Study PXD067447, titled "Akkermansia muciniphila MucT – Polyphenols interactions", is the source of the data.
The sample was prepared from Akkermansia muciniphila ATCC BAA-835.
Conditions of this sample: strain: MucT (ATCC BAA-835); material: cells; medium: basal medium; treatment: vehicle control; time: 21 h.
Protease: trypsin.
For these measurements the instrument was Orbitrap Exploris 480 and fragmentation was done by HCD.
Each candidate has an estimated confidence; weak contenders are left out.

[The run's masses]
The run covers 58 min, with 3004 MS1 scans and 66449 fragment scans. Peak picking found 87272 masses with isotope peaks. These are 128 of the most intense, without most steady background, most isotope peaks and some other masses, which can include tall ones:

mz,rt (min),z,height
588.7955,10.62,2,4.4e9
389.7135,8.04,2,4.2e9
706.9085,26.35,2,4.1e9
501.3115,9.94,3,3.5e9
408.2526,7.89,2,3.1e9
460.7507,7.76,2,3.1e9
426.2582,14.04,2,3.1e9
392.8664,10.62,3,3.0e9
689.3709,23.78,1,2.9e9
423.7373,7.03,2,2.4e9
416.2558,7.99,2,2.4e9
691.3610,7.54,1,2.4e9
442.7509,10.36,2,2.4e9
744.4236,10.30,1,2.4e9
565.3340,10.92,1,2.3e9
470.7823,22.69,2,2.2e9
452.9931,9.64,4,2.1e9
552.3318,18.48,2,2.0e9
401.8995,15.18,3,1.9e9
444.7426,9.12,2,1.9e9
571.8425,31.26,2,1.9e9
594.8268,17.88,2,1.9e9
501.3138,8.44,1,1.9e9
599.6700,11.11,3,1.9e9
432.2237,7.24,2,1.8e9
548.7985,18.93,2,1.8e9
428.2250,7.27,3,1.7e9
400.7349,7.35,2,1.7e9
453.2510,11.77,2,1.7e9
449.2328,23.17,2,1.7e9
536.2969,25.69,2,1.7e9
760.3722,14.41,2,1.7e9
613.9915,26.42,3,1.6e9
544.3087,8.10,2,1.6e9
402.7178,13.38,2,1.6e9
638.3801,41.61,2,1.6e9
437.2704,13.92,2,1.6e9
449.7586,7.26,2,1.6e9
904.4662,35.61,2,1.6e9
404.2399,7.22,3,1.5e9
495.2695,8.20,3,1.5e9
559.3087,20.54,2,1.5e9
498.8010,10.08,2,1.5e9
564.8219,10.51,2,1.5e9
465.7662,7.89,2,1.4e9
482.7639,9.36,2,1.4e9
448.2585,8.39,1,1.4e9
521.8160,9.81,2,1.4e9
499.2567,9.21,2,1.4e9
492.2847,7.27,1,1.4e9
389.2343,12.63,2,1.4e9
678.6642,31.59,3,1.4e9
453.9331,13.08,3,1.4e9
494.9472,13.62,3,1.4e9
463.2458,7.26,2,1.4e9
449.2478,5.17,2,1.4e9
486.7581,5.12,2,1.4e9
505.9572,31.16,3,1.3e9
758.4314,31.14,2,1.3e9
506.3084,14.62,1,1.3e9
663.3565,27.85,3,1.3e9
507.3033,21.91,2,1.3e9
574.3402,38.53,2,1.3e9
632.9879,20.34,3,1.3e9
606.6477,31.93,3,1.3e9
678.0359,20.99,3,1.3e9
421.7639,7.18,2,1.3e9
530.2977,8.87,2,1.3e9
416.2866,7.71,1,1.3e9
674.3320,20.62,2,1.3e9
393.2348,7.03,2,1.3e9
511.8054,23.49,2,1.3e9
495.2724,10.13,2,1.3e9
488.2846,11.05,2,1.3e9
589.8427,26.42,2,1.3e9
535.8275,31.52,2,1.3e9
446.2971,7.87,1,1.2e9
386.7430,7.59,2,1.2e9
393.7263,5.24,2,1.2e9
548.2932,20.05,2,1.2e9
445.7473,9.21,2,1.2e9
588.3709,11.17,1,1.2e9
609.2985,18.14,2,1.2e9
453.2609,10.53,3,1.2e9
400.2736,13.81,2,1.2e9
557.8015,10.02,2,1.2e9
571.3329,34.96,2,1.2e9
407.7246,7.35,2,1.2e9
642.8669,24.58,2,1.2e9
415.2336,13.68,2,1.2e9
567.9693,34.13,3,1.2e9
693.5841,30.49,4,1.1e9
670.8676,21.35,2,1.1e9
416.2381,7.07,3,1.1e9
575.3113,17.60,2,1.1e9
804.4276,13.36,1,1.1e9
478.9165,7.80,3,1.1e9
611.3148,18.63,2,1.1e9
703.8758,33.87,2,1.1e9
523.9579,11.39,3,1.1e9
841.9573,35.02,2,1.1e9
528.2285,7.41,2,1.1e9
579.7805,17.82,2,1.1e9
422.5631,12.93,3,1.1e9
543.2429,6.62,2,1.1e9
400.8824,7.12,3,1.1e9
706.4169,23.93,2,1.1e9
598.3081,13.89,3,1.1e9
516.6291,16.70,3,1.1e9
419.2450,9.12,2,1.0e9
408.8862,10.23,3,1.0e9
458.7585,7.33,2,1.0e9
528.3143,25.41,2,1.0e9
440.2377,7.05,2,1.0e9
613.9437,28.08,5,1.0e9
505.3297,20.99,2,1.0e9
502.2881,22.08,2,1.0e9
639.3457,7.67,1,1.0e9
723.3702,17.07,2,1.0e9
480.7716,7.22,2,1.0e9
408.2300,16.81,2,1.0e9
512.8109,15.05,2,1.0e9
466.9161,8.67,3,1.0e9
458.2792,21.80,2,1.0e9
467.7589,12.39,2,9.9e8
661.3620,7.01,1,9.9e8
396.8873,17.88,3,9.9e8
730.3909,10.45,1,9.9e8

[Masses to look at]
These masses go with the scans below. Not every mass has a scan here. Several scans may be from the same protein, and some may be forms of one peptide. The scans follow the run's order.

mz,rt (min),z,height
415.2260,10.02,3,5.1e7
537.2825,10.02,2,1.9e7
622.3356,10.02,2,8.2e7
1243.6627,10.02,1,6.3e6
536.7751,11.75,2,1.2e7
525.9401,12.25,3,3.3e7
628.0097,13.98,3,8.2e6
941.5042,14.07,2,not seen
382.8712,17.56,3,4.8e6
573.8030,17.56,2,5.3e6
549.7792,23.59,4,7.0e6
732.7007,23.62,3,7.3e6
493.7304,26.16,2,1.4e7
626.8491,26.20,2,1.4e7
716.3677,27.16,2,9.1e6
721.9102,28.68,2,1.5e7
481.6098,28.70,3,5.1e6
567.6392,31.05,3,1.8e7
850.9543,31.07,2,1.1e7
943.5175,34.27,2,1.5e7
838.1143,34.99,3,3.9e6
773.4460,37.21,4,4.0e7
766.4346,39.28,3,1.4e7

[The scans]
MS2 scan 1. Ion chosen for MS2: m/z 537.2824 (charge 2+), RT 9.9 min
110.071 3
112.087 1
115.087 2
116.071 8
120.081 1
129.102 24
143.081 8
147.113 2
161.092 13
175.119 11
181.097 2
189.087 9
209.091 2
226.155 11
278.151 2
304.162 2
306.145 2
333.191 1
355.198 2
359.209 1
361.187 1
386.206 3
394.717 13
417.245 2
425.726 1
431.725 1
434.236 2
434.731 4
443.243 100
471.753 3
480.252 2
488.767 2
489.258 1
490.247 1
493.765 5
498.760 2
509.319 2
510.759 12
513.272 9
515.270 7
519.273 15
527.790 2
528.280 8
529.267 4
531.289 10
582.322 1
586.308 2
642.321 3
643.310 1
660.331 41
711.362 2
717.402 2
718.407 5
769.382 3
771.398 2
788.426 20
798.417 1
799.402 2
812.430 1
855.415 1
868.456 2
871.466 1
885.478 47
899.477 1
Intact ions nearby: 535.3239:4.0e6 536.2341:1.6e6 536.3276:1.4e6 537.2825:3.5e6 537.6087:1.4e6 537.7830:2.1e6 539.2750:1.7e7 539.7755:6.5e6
Marked peaks: R-NH3 immonium at 112.087 | a2 at 161.092 | y1 at 175.119 | b2 at 189.087 | PK internal at 226.155 | y2 at 304.162 | PKE internal at 355.198 | y6-NH3^2 at 386.206 | y6^2 at 394.717 | y3 at 417.245 | y7-H2O^2 at 434.236 | y7-NH3^2 at 434.731 | y7^2 at 443.243 | y8^2 at 493.765 | y4-H2O at 513.272 | precursor-H2O^2 at 528.280 | y4 at 531.289 | PKENI internal at 582.322 | y5-H2O at 642.321 | y5-NH3 at 643.310 | y5 at 660.331 | y6-NH3 at 771.398 | y6 at 788.426 | y7-NH3 at 868.456 | y7 at 885.478
Proposed peptides: {"STPKENIER": 0.99}

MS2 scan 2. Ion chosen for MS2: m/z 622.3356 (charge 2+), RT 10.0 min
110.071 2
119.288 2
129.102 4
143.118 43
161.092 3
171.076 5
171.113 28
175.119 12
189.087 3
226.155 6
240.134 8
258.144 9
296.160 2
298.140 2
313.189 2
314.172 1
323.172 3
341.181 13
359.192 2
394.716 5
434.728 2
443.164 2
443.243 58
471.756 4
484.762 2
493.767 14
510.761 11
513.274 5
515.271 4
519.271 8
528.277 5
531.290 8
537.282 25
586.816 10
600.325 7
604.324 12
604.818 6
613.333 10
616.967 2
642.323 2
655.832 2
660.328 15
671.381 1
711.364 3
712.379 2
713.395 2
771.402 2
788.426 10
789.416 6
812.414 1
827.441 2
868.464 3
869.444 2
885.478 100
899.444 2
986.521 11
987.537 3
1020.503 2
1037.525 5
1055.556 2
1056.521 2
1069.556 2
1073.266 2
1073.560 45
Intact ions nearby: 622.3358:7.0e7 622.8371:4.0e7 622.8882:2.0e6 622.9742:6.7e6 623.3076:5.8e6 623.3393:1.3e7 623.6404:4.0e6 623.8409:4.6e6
Compared with scan 1, this peptide measures about 170.11 Da heavier. The two peak together, so the shorter may have broken off the longer in the ion source. Shared peaks include scan 1's y1, y4, y5, y6, y6^2, y7, y7^2 and y8^2. Shifted by that mass: scan 1's b2 to 359.192 (b4 here).
Marked peaks: a2 at 143.118 | ST-CO internal at 161.092 | ST-H2O internal at 171.076 | b2 at 171.113 | y1 at 175.119 | ST internal at 189.087 | PK internal at 226.155 | b3-H2O at 240.134 | b3 at 258.144 | b4-H2O at 341.181 | b4 at 359.192 | y6^2 at 394.716 | y7-NH3^2 at 434.728 | y7^2 at 443.243 | y8-H2O^2 at 484.762 | y8^2 at 493.767 | y4-H2O at 513.274 | y9-H2O^2 at 528.277 | y4 at 531.290 | y9^2 at 537.282 | y10^2 at 586.816 | precursor-H2O^2 at 613.333 | y5-H2O at 642.323 | y5 at 660.328 | PKENIE internal at 711.364 | y6-NH3 at 771.402 | y6 at 788.426 | y7 at 885.478 | y8 at 986.521 | y9-H2O at 1055.556 | y9-NH3 at 1056.521 | b10 at 1069.556 | y9 at 1073.560
Proposed peptides: {"AVSTPKENIER": 0.99}

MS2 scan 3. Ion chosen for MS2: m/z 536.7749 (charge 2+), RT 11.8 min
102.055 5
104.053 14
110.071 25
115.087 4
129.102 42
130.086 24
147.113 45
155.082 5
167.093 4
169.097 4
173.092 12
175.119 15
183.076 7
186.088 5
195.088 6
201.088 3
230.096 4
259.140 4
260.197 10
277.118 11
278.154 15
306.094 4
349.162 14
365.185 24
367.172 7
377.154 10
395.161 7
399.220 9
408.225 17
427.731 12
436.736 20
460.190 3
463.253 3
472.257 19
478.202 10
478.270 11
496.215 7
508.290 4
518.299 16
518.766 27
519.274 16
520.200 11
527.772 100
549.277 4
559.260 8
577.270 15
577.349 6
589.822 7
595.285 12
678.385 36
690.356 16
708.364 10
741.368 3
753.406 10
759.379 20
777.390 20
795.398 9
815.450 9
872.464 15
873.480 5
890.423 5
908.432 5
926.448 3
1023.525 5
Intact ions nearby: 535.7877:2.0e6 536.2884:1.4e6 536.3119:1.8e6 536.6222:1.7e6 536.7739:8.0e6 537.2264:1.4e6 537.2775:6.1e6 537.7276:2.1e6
Marked peaks: a1 at 102.055 | M immonium at 104.053 | H immonium at 110.071 | y1-H2O at 129.102 | y1-NH3 at 130.086 | y1 at 147.113 | GH-CO internal at 167.093 | a2 at 173.092 | b2-H2O at 183.076 | GH internal at 195.088 | b2 at 201.088 | y2 at 278.154 | y3 at 365.185 | a4 at 367.172 | b4-H2O at 377.154 | b4 at 395.161 | y7-H2O^2 at 399.220 | y7^2 at 408.225 | y8-H2O^2 at 427.731 | y8^2 at 436.736 | y9-H2O^2 at 463.253 | y9^2 at 472.257 | b5-H2O at 478.202 | y4 at 478.270 | b5 at 496.215 | precursor-H2O^2 at 527.772 | b6-H2O at 577.270 | b6 at 595.285 | y6 at 678.385 | b7-H2O at 690.356 | b7 at 708.364 | b8-H2O at 777.390 | b8 at 795.398 | y7 at 815.450 | y8 at 872.464 | b9-H2O at 908.432 | b9 at 926.448
Proposed peptides: {"EAGHTVISMK": 0.99}

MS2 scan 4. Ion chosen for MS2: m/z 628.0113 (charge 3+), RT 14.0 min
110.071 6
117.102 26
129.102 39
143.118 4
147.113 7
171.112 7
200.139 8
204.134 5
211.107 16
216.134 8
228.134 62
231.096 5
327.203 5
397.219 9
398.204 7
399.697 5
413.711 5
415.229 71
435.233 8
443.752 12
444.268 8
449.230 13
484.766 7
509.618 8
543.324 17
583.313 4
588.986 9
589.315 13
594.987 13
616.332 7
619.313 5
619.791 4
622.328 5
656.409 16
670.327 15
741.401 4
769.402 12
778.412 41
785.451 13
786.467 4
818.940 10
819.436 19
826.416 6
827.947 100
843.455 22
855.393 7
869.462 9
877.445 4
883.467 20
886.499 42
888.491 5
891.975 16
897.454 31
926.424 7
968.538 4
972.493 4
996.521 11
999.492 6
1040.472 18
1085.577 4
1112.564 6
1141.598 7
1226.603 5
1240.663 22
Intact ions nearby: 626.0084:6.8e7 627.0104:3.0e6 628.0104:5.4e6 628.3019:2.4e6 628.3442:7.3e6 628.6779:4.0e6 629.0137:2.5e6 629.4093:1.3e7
Marked peaks: y1-H2O at 129.102 | AV-CO internal at 143.118 | y1 at 147.113 | AV internal at 171.112 | a2 at 200.139 | y2 at 204.134 | b2-NH3 at 211.107 | b2 at 228.134 | TE internal at 231.096 | b3 at 327.203 | y4-H2O at 397.219 | y4-NH3 at 398.204 | b8^2 at 413.711 | y4 at 415.229 | y8^2 at 443.752 | b9^2 at 449.230 | y5 at 543.324 | y17^3 at 594.987 | precursor-NH3^3 at 622.328 | y6 at 656.409 | y15-H2O^2 at 769.402 | y15^2 at 778.412 | y7 at 785.451 | y16-H2O^2 at 818.940 | y16-NH3^2 at 819.436 | b8 at 826.416 | y16^2 at 827.947 | a9 at 869.462 | y17-NH3^2 at 883.467 | y8 at 886.499 | y17^2 at 891.975 | b9 at 897.454 | y9-NH3 at 968.538 | b10 at 996.521 | b12 at 1226.603
Proposed peptides: {"VQVGDRGNAVTELKPNGK": 0.99}

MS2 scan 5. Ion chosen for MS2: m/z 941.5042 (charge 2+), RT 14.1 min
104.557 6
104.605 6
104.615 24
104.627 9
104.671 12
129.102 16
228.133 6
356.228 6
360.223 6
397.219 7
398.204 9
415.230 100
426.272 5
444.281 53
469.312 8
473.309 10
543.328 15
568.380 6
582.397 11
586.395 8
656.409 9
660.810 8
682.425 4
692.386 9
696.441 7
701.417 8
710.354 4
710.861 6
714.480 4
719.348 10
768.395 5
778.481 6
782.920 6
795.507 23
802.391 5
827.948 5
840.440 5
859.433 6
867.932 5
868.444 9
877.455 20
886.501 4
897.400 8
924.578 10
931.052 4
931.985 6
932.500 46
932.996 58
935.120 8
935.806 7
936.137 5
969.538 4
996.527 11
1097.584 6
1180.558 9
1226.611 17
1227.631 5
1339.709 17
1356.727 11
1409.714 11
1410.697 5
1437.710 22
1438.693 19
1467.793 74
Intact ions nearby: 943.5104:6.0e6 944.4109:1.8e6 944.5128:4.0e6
Same neutral mass as scan 4, in a different charge state and at about the same time. The peaks in common include that scan's b2, b10, b12, y4, y5, y6, y8 and y16^2.
Marked peaks: y1-H2O at 129.102 | b2 at 228.133 | y4-H2O at 397.219 | y4-NH3 at 398.204 | y4 at 415.230 | y5 at 543.328 | y6 at 656.409 | y13^2 at 692.386 | b15^2 at 782.920 | y16^2 at 827.948 | b17^2 at 868.444 | y8 at 886.501 | precursor-H2O^2 at 932.500 | precursor-NH3^2 at 932.996 | b10 at 996.527 | b11 at 1097.584 | b12 at 1226.611 | b13 at 1339.709 | b14 at 1467.793
Proposed peptides: {"VQVGDRGNAVTELKPNGK": 0.90}

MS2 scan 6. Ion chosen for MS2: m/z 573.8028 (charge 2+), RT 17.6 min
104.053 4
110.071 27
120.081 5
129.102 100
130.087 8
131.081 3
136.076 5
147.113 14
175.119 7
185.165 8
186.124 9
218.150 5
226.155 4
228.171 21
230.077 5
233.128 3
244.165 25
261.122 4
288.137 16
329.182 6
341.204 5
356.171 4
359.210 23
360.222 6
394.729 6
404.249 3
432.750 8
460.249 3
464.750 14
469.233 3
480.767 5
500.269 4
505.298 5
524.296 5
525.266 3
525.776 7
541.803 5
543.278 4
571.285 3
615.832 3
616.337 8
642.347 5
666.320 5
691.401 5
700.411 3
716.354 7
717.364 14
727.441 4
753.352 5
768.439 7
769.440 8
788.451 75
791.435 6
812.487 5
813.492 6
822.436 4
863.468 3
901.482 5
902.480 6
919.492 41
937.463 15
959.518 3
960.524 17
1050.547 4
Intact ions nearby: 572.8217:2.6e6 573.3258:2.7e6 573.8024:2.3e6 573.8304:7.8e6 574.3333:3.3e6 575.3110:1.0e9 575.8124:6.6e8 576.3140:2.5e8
Marked peaks: M immonium at 104.053 | H immonium at 110.071 | F immonium at 120.081 | y1-H2O at 129.102 | y1-NH3 at 130.087 | y1 at 147.113 | y2 at 218.150 | b3 at 356.171 | y8-CH4SO^2 at 432.750 | y8^2 at 464.750 | y9^2 at 500.269 | precursor-CH4SO^2 at 541.803 | y7 at 791.435
Proposed peptides: {"FAHEIM(ox)LAAK": 0.90}
Probably mixed in: VKMPSVTSAVK/2 at m/z 573.83, with b2 at 228.171 | b3 at 359.210 | y4 at 404.249 | y5 at 505.298 | y7 at 691.401 | y8 at 788.451 | b9 at 901.482 | y9 at 919.492

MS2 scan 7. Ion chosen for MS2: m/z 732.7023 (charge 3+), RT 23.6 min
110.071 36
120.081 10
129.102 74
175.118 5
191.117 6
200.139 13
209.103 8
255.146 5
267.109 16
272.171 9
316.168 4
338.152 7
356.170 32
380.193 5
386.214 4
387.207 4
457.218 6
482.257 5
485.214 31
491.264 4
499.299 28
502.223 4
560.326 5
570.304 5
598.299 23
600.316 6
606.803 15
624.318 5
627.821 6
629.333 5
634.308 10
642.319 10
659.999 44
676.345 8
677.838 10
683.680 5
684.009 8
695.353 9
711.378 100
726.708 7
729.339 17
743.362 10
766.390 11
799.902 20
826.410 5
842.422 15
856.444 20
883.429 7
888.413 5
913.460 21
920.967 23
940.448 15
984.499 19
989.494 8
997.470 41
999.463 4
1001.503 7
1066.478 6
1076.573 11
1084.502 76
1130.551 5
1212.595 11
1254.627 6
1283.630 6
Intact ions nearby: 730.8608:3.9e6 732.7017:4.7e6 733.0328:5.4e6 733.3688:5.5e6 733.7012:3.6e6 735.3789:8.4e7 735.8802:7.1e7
Marked peaks: H immonium at 110.071 | F immonium at 120.081 | y1 at 175.118 | a2 at 191.117 | AK internal at 200.139 | AH internal at 209.103 | y2-NH3 at 255.146 | HE internal at 267.109 | y2 at 272.171 | MLA internal at 316.168 | b3 at 356.170 | HEI internal at 380.193 | y3 at 386.214 | MLAA internal at 387.207 | a4 at 457.218 | b4 at 485.214 | y4 at 499.299 | a5 at 570.304 | b5 at 598.299 | b11^2 at 600.316 | y12^2 at 606.803 | y13^2 at 642.319 | y19^3 at 659.999 | y14^2 at 677.838 | y20^3 at 683.680 | y20^3 M+1 at 684.009 | y6 at 711.378 | b6 at 729.339 | b15^2 at 743.362 | y16^2 at 799.902 | y7 at 826.410 | b7 at 842.422 | y17^2 at 856.444 | y8 at 883.429 | b8 at 913.460 | y18^2 at 920.967 | y9 at 940.448 | b9 at 984.499 | y19^2 at 989.494 | y10 at 997.470 | y11 at 1084.502 | y12 at 1212.595 | y13 at 1283.630
Proposed peptides: {"FAHEIMLAAKSGGGDPDLNPR": 0.99}

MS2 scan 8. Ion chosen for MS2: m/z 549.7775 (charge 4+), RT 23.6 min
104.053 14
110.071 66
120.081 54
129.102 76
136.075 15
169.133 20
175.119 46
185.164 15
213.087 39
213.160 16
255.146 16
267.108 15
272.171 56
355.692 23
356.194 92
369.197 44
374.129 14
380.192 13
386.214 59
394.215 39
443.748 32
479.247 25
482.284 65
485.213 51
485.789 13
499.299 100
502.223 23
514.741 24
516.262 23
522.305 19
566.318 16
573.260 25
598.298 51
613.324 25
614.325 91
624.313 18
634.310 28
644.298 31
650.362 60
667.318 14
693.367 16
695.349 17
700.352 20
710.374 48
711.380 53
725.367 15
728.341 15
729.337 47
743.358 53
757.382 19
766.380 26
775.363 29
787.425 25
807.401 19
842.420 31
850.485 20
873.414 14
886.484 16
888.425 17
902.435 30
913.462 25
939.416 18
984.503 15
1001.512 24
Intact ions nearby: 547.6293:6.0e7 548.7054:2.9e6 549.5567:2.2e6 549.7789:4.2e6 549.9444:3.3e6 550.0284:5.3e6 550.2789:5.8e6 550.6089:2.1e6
Same neutral mass as scan 7, at another charge and at about the same time. Shared peaks include scan 7's b8, b9, b15^2, y1, y2, y3, y4 and y6.
Marked peaks: M immonium at 104.053 | H immonium at 110.071 | F immonium at 120.081 | y1 at 175.119 | DP internal at 213.087 | y2-NH3 at 255.146 | HE internal at 267.108 | y2 at 272.171 | y6^2 at 356.194 | HEI internal at 380.192 | y3 at 386.214 | b4 at 485.213 | y4 at 499.299 | b5 at 598.298 | y5 at 614.325 | y6-H2O at 693.367 | y6 at 711.380 | y15-H2O^2 at 725.367 | b6 at 729.337 | b15^2 at 743.358 | b7 at 842.420 | b8 at 913.462 | b9 at 984.503
Proposed peptides: {"FAHEIMLAAKSGGGDPDLNPR": 0.99}

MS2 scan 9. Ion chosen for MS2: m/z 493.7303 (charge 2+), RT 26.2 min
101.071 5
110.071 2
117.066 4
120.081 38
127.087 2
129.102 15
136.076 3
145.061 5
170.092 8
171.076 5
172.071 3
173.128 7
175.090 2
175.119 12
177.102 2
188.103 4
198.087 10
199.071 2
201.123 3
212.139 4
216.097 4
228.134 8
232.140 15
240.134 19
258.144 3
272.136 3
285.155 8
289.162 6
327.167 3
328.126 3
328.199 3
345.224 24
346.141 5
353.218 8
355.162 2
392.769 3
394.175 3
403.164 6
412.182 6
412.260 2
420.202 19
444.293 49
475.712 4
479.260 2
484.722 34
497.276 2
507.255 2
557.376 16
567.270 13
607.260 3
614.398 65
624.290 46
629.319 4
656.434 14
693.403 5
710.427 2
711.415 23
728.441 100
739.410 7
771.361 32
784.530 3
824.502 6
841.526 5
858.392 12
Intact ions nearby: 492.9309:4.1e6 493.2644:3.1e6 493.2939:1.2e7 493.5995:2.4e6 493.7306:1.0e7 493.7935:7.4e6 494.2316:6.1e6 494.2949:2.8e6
Marked peaks: a1 at 101.071 | F immonium at 120.081 | y1 at 175.119 | a2 at 188.103 | b2-H2O at 198.087 | b2-NH3 at 199.071 | b2 at 216.097 | y2-NH3 at 272.136 | y2 at 289.162 | b3-NH3 at 346.141 | b4-NH3 at 403.164 | y3 at 420.202 | precursor-H2O^2 at 484.722 | y4 at 567.270 | y5-NH3 at 607.260 | y5 at 624.290 | y6 at 771.361 | y7 at 858.392
Proposed peptides: {"QSFGFMNR": 0.99}
Probably mixed in: GSINGLVLGR/2 at m/z 493.29, with b2 at 145.061 | y2 at 232.140 | b3 at 258.144 | y3 at 345.224 | y4 at 444.293 | y5 at 557.376 | y6 at 614.398 | y7 at 728.441 | y8 at 841.526

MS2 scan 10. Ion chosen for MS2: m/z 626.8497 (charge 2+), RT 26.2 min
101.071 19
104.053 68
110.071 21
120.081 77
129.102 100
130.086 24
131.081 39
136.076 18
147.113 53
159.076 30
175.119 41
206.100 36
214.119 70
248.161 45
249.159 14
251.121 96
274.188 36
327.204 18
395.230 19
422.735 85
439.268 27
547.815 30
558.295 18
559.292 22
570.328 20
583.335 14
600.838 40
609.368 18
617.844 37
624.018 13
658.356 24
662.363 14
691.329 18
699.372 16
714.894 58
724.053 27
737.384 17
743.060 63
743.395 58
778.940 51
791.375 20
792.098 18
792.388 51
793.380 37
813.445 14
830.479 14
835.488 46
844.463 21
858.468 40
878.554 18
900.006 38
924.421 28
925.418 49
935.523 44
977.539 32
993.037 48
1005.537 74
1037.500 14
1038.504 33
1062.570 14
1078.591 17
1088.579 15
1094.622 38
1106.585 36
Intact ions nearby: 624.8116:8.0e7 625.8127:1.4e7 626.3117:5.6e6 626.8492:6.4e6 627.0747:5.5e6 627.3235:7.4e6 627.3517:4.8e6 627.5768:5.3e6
Marked peaks: F immonium at 120.081 | y1-H2O at 129.102 | y1-NH3 at 130.086 | a2 at 131.081 | y1 at 147.113 | b2 at 159.076 | y2 at 248.161 | y3 at 395.230 | y9^2 at 547.815 | y10^2 at 583.335 | precursor-H2O^2 at 617.844 | a8 at 830.479 | b8 at 858.468 | y7 at 878.554 | a9 at 977.539 | b9 at 1005.537 | a10 at 1078.591 | b10-H2O at 1088.579 | y9 at 1094.622 | b10 at 1106.585
Proposed peptides: {"SASELRTLFTK": 0.99}

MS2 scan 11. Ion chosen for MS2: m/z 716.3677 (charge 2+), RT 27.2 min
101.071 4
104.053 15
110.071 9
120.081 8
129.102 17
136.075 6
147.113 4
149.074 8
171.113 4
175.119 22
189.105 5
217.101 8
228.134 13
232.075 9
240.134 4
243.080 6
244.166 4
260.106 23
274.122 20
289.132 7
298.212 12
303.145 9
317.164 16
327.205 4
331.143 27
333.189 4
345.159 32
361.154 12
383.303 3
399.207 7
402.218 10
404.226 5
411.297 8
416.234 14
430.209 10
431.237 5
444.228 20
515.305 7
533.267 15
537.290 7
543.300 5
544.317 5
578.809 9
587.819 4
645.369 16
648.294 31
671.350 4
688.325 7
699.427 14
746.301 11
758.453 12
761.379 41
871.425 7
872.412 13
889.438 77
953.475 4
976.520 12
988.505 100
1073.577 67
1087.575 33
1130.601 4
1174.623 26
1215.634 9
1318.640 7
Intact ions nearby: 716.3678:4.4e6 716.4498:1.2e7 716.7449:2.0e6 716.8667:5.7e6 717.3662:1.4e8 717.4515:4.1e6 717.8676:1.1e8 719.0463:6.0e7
Marked peaks: Q immonium at 101.071 | AV internal at 171.113 | y1 at 175.119 | a2 at 189.105 | b2 at 217.101 | VQ internal at 228.134 | CGA internal at 232.075 | b3 at 274.122 | a4 at 317.164 | VVQ internal at 327.205 | CGAV internal at 331.143 | y3 at 333.189 | b4 at 345.159 | y4 at 404.226 | a5 at 416.234 | b5 at 444.228 | a6 at 515.305 | y5 at 533.267 | b6 at 543.300 | y6 at 648.294 | b7 at 671.350 | y7 at 761.379 | y8-H2O at 871.425 | y8-NH3 at 872.412 | y8 at 889.438 | y9 at 988.505 | y10 at 1087.575 | y12 at 1215.634 | y13 at 1318.640
Proposed peptides: {"LCGAVVQIDEATGR": 0.99}

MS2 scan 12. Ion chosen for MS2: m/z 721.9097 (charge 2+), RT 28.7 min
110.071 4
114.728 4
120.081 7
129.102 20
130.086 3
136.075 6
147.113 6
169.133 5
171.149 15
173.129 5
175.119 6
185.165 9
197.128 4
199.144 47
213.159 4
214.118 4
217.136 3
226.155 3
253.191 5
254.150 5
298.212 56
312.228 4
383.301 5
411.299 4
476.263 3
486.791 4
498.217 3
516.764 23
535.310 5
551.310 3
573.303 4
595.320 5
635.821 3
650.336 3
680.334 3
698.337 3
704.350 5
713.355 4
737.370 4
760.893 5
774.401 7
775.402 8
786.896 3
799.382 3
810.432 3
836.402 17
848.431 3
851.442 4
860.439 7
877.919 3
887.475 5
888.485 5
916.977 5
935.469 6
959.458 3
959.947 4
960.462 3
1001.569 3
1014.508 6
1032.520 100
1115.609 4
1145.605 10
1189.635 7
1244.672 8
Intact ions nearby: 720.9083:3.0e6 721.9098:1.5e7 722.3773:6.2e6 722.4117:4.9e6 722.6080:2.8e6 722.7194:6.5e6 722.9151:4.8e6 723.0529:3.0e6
Marked peaks: y1-H2O at 129.102 | y1-NH3 at 130.086 | y1 at 147.113 | PV-CO internal at 169.133 | a2 at 171.149 | VI-CO internal at 185.165 | PV internal at 197.128 | b2 at 199.144 | VI internal at 213.159 | PVG internal at 254.150 | b3 at 298.212 | VVI internal at 312.228 | a4 at 383.301 | b4 at 411.299 | PVGED internal at 498.217 | y10^2 at 516.764 | y5 at 535.310 | y11^2 at 573.303 | y6 at 650.336 | y8 at 836.402 | y9 at 935.469 | y10-H2O at 1014.508 | y10 at 1032.520 | y11 at 1145.605 | y12 at 1244.672
Proposed peptides: {"VVVIPVGEDSLTSK": 0.99}

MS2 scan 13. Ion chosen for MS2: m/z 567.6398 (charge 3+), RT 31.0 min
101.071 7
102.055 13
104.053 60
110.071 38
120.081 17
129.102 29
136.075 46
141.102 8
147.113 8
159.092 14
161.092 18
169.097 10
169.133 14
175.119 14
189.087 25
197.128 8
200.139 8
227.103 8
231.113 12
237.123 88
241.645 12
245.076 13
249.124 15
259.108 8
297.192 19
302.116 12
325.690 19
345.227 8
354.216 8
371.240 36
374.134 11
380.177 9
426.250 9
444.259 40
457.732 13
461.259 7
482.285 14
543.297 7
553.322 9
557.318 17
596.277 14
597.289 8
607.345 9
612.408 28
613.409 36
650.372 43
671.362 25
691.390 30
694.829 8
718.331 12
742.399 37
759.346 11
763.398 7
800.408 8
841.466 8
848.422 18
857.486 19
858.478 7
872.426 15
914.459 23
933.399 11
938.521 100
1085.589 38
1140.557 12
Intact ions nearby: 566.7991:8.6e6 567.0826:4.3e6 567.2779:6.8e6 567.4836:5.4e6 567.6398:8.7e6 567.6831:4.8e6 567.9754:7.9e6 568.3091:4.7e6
Marked peaks: M immonium at 104.053 | F immonium at 120.081 | W immonium at 159.092 | a2 at 161.092 | y1 at 175.119 | b2 at 189.087 | PAK internal at 297.192 | b3-H2O at 302.116 | y3-NH3 at 354.216 | y3 at 371.240 | PAKF internal at 444.259 | y12^3 at 461.259 | y9^2 at 543.297 | y4 at 557.318 | y10^2 at 607.345 | y5 at 671.362 | y12^2 at 691.390 | y6 at 742.399 | y7 at 841.466 | y8 at 938.521 | y9 at 1085.589
Proposed peptides: {"TSMPAKFPVANWPVR": 0.90}
Probably mixed in: TYPVDFHYLPPLHDDEELPAHVAR/5 at m/z 567.08, with y3 at 345.227 | y4 at 482.285 | y5 at 553.322 | y6 at 650.372

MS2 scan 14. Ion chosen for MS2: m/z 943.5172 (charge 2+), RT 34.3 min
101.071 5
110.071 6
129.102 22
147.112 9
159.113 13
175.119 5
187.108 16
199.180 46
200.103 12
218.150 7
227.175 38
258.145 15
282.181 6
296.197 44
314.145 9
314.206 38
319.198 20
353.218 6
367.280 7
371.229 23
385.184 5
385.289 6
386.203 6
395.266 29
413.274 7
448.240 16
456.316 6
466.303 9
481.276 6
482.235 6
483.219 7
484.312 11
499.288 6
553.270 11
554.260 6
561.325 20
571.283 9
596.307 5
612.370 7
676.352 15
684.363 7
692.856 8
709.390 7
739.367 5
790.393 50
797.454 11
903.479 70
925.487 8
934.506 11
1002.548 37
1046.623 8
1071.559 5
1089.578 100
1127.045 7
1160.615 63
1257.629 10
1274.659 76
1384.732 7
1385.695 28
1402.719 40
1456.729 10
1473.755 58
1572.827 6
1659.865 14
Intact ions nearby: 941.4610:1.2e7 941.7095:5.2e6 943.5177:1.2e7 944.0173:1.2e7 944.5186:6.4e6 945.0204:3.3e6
Marked peaks: Q immonium at 101.071 | y1-H2O at 129.102 | y1 at 147.112 | SV-CO internal at 159.113 | SV internal at 187.108 | a2 at 199.180 | AQ internal at 200.103 | y2 at 218.150 | b2 at 227.175 | SVA internal at 258.145 | b3-H2O at 296.197 | AQN internal at 314.145 | b3 at 314.206 | y3 at 319.198 | ISVA internal at 371.229 | AQNA internal at 385.184 | SVAQ internal at 386.203 | b4-H2O at 395.266 | b4 at 413.274 | y4 at 448.240 | a5 at 456.316 | b5-H2O at 466.303 | b5 at 484.312 | y5 at 561.325 | b6 at 612.370 | y6 at 676.352 | y13-H2O^2 at 692.856 | b7-NH3 at 709.390 | y7 at 790.393 | b8 at 797.454 | y8 at 903.479 | precursor-H2O^2 at 934.506 | y9 at 1002.548 | y10-H2O at 1071.559 | y10 at 1089.578 | y11 at 1160.615 | y12-NH3 at 1257.629 | y12 at 1274.659 | y13-NH3 at 1385.695 | y13 at 1402.719 | y14-NH3 at 1456.729 | y14 at 1473.755 | y15 at 1572.827 | y16 at 1659.865
Proposed peptides: {"LISVAQNASVINDLETAK": 0.99}

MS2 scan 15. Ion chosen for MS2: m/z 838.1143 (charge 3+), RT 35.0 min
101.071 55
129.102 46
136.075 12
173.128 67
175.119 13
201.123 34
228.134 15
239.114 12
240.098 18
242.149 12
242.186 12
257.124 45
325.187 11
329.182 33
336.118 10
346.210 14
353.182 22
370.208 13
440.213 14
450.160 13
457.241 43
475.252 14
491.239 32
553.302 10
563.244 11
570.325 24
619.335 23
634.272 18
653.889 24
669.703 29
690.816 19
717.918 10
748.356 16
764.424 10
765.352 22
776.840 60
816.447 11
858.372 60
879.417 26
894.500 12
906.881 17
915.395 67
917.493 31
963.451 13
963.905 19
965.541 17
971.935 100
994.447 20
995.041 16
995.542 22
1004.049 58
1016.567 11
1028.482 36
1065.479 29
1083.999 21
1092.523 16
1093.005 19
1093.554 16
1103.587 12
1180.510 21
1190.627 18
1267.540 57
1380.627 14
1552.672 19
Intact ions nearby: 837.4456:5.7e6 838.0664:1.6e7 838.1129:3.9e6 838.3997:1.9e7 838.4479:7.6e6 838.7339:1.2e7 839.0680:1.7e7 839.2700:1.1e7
Marked peaks: Q immonium at 101.071 | y1-H2O at 129.102 | y4-H2O at 457.241 | y4 at 475.252 | y5-H2O at 570.325 | y7 at 816.447 | b8 at 894.500 | y8 at 917.493 | b9 at 965.541 | y9 at 1016.567 | y10 at 1103.587 | y11 at 1190.627
Proposed peptides: {"LEDGRPLLAQGTASSVTDLLAQEK": 0.90}
Probably mixed in: SLQQILNYGDISDADMEKGQMR/3 at m/z 838.06, with y1 at 175.119 | b2 at 201.123 | b3 at 329.182 | y4 at 491.239 | y5 at 619.335 | y7 at 879.417 | y8 at 994.447 | y9 at 1065.479 | y10 at 1180.510 | y11 at 1267.540 | y12 at 1380.627 | y14 at 1552.672

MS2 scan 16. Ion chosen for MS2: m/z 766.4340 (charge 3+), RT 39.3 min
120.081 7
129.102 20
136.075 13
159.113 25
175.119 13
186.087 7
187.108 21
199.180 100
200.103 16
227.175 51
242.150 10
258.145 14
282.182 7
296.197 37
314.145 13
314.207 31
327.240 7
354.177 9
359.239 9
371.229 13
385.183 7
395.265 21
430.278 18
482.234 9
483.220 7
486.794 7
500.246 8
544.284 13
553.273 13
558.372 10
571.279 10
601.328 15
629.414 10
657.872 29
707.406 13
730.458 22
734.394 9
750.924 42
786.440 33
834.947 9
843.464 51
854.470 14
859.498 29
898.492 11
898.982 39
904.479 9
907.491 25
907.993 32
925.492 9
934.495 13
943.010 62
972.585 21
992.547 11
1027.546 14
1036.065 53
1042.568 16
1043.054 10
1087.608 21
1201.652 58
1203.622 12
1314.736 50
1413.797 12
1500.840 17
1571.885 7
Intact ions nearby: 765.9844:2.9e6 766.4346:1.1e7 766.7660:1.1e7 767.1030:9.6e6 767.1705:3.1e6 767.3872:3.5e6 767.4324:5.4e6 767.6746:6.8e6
Against scan 14, the neutral mass is about 411.26 Da heavier. Recurring here: that scan's b2 and b3. Shifted by that mass: that scan's y1 to 558.372 (y5 here), y2 to 629.414 (y6 here), y3 to 730.458 (y7 here), y4 to 859.498 (y8 here), y5 to 972.585 (y9 here).
Marked peaks: SV-CO internal at 159.113 | y1 at 175.119 | NA internal at 186.087 | SV internal at 187.108 | a2 at 199.180 | AQ internal at 200.103 | b2 at 227.175 | SVA internal at 258.145 | b3-H2O at 296.197 | AQN internal at 314.145 | b3 at 314.207 | y3 at 359.239 | ISVA internal at 371.229 | AQNA internal at 385.183 | b4-H2O at 395.265 | y4 at 430.278 | y9^2 at 486.794 | y5 at 558.372 | y11^2 at 601.328 | y6 at 629.414 | y12^2 at 657.872 | y13^2 at 707.406 | y7 at 730.458 | y14^2 at 750.924 | y15^2 at 786.440 | y16-NH3^2 at 834.947 | y16^2 at 843.464 | y8 at 859.498 | y17-H2O^2 at 898.492 | y17-NH3^2 at 898.982 | y17^2 at 907.491 | y17^2 M+1 at 907.993 | b18-H2O^2 at 925.492 | y18^2 at 943.010 | y9 at 972.585 | y19^2 at 992.547 | y20-NH3^2 at 1027.546 | y20^2 at 1036.065 | y10 at 1087.608 | y11 at 1201.652 | y12 at 1314.736 | y13 at 1413.797 | y14 at 1500.840 | y15 at 1571.885
Proposed peptides: {"LISVAQNASVINDLETAKAALR": 0.99}

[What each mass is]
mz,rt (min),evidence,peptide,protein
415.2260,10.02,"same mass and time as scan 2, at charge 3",AVSTPKENIER,Amuc_0709
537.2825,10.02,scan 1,STPKENIER,Amuc_0709
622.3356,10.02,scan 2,AVSTPKENIER,Amuc_0709
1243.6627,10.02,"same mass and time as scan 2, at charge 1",AVSTPKENIER,Amuc_0709
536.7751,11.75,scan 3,EAGHTVISMK,Amuc_0709
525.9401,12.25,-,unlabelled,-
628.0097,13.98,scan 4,VQVGDRGNAVTELKPNGK,NfeD-like C-terminal domain-containing protein (B2UM00)
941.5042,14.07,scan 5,VQVGDRGNAVTELKPNGK,NfeD-like C-terminal domain-containing protein (B2UM00)
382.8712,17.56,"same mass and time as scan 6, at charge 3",FAHEIM(ox)LAAK,Amuc_0709
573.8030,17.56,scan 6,FAHEIM(ox)LAAK,Amuc_0709
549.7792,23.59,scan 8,FAHEIMLAAKSGGGDPDLNPR,Amuc_0709
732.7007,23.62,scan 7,FAHEIMLAAKSGGGDPDLNPR,Amuc_0709
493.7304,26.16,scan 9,QSFGFMNR,NfeD-like C-terminal domain-containing protein (B2UM00)
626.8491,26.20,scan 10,SASELRTLFTK,Amuc_0709
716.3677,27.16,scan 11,LCGAVVQIDEATGR,Metallophosphoesterase (B2ULC8)
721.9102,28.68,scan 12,VVVIPVGEDSLTSK,NfeD-like C-terminal domain-containing protein (B2UM00)
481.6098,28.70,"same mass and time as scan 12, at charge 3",VVVIPVGEDSLTSK,NfeD-like C-terminal domain-containing protein (B2UM00)
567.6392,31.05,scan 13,TSMPAKFPVANWPVR,Metallophosphoesterase (B2ULC8)
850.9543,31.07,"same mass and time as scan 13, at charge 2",TSMPAKFPVANWPVR,Metallophosphoesterase (B2ULC8)
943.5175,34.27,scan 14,LISVAQNASVINDLETAK,Amuc_0709
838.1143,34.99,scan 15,LEDGRPLLAQGTASSVTDLLAQEK,NfeD-like C-terminal domain-containing protein (B2UM00)
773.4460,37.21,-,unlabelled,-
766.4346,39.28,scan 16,LISVAQNASVINDLETAKAALR,Amuc_0709

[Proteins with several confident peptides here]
- Scans 1, 2, 3, 6, 7, 8, 10, 14 and 16: 8 peptides of Probable transcriptional regulatory protein Amuc_0709 (Amuc_0709, B2UQ11). These scans cover residues 28-48, 58-68, 109-119 and 191-222 of its 251 residues.
- Scans 4, 5, 9, 12 and 15: 4 peptides of NfeD-like C-terminal domain-containing protein (Amuc_1624, B2UM00). These scans cover residues 32-53, 203-226 and 417-434 of its 478 residues.
- Scans 11 and 13: 2 peptides of Metallophosphoesterase (Amuc_0072, B2ULC8). These scans cover residues 223-251 of its 267 residues.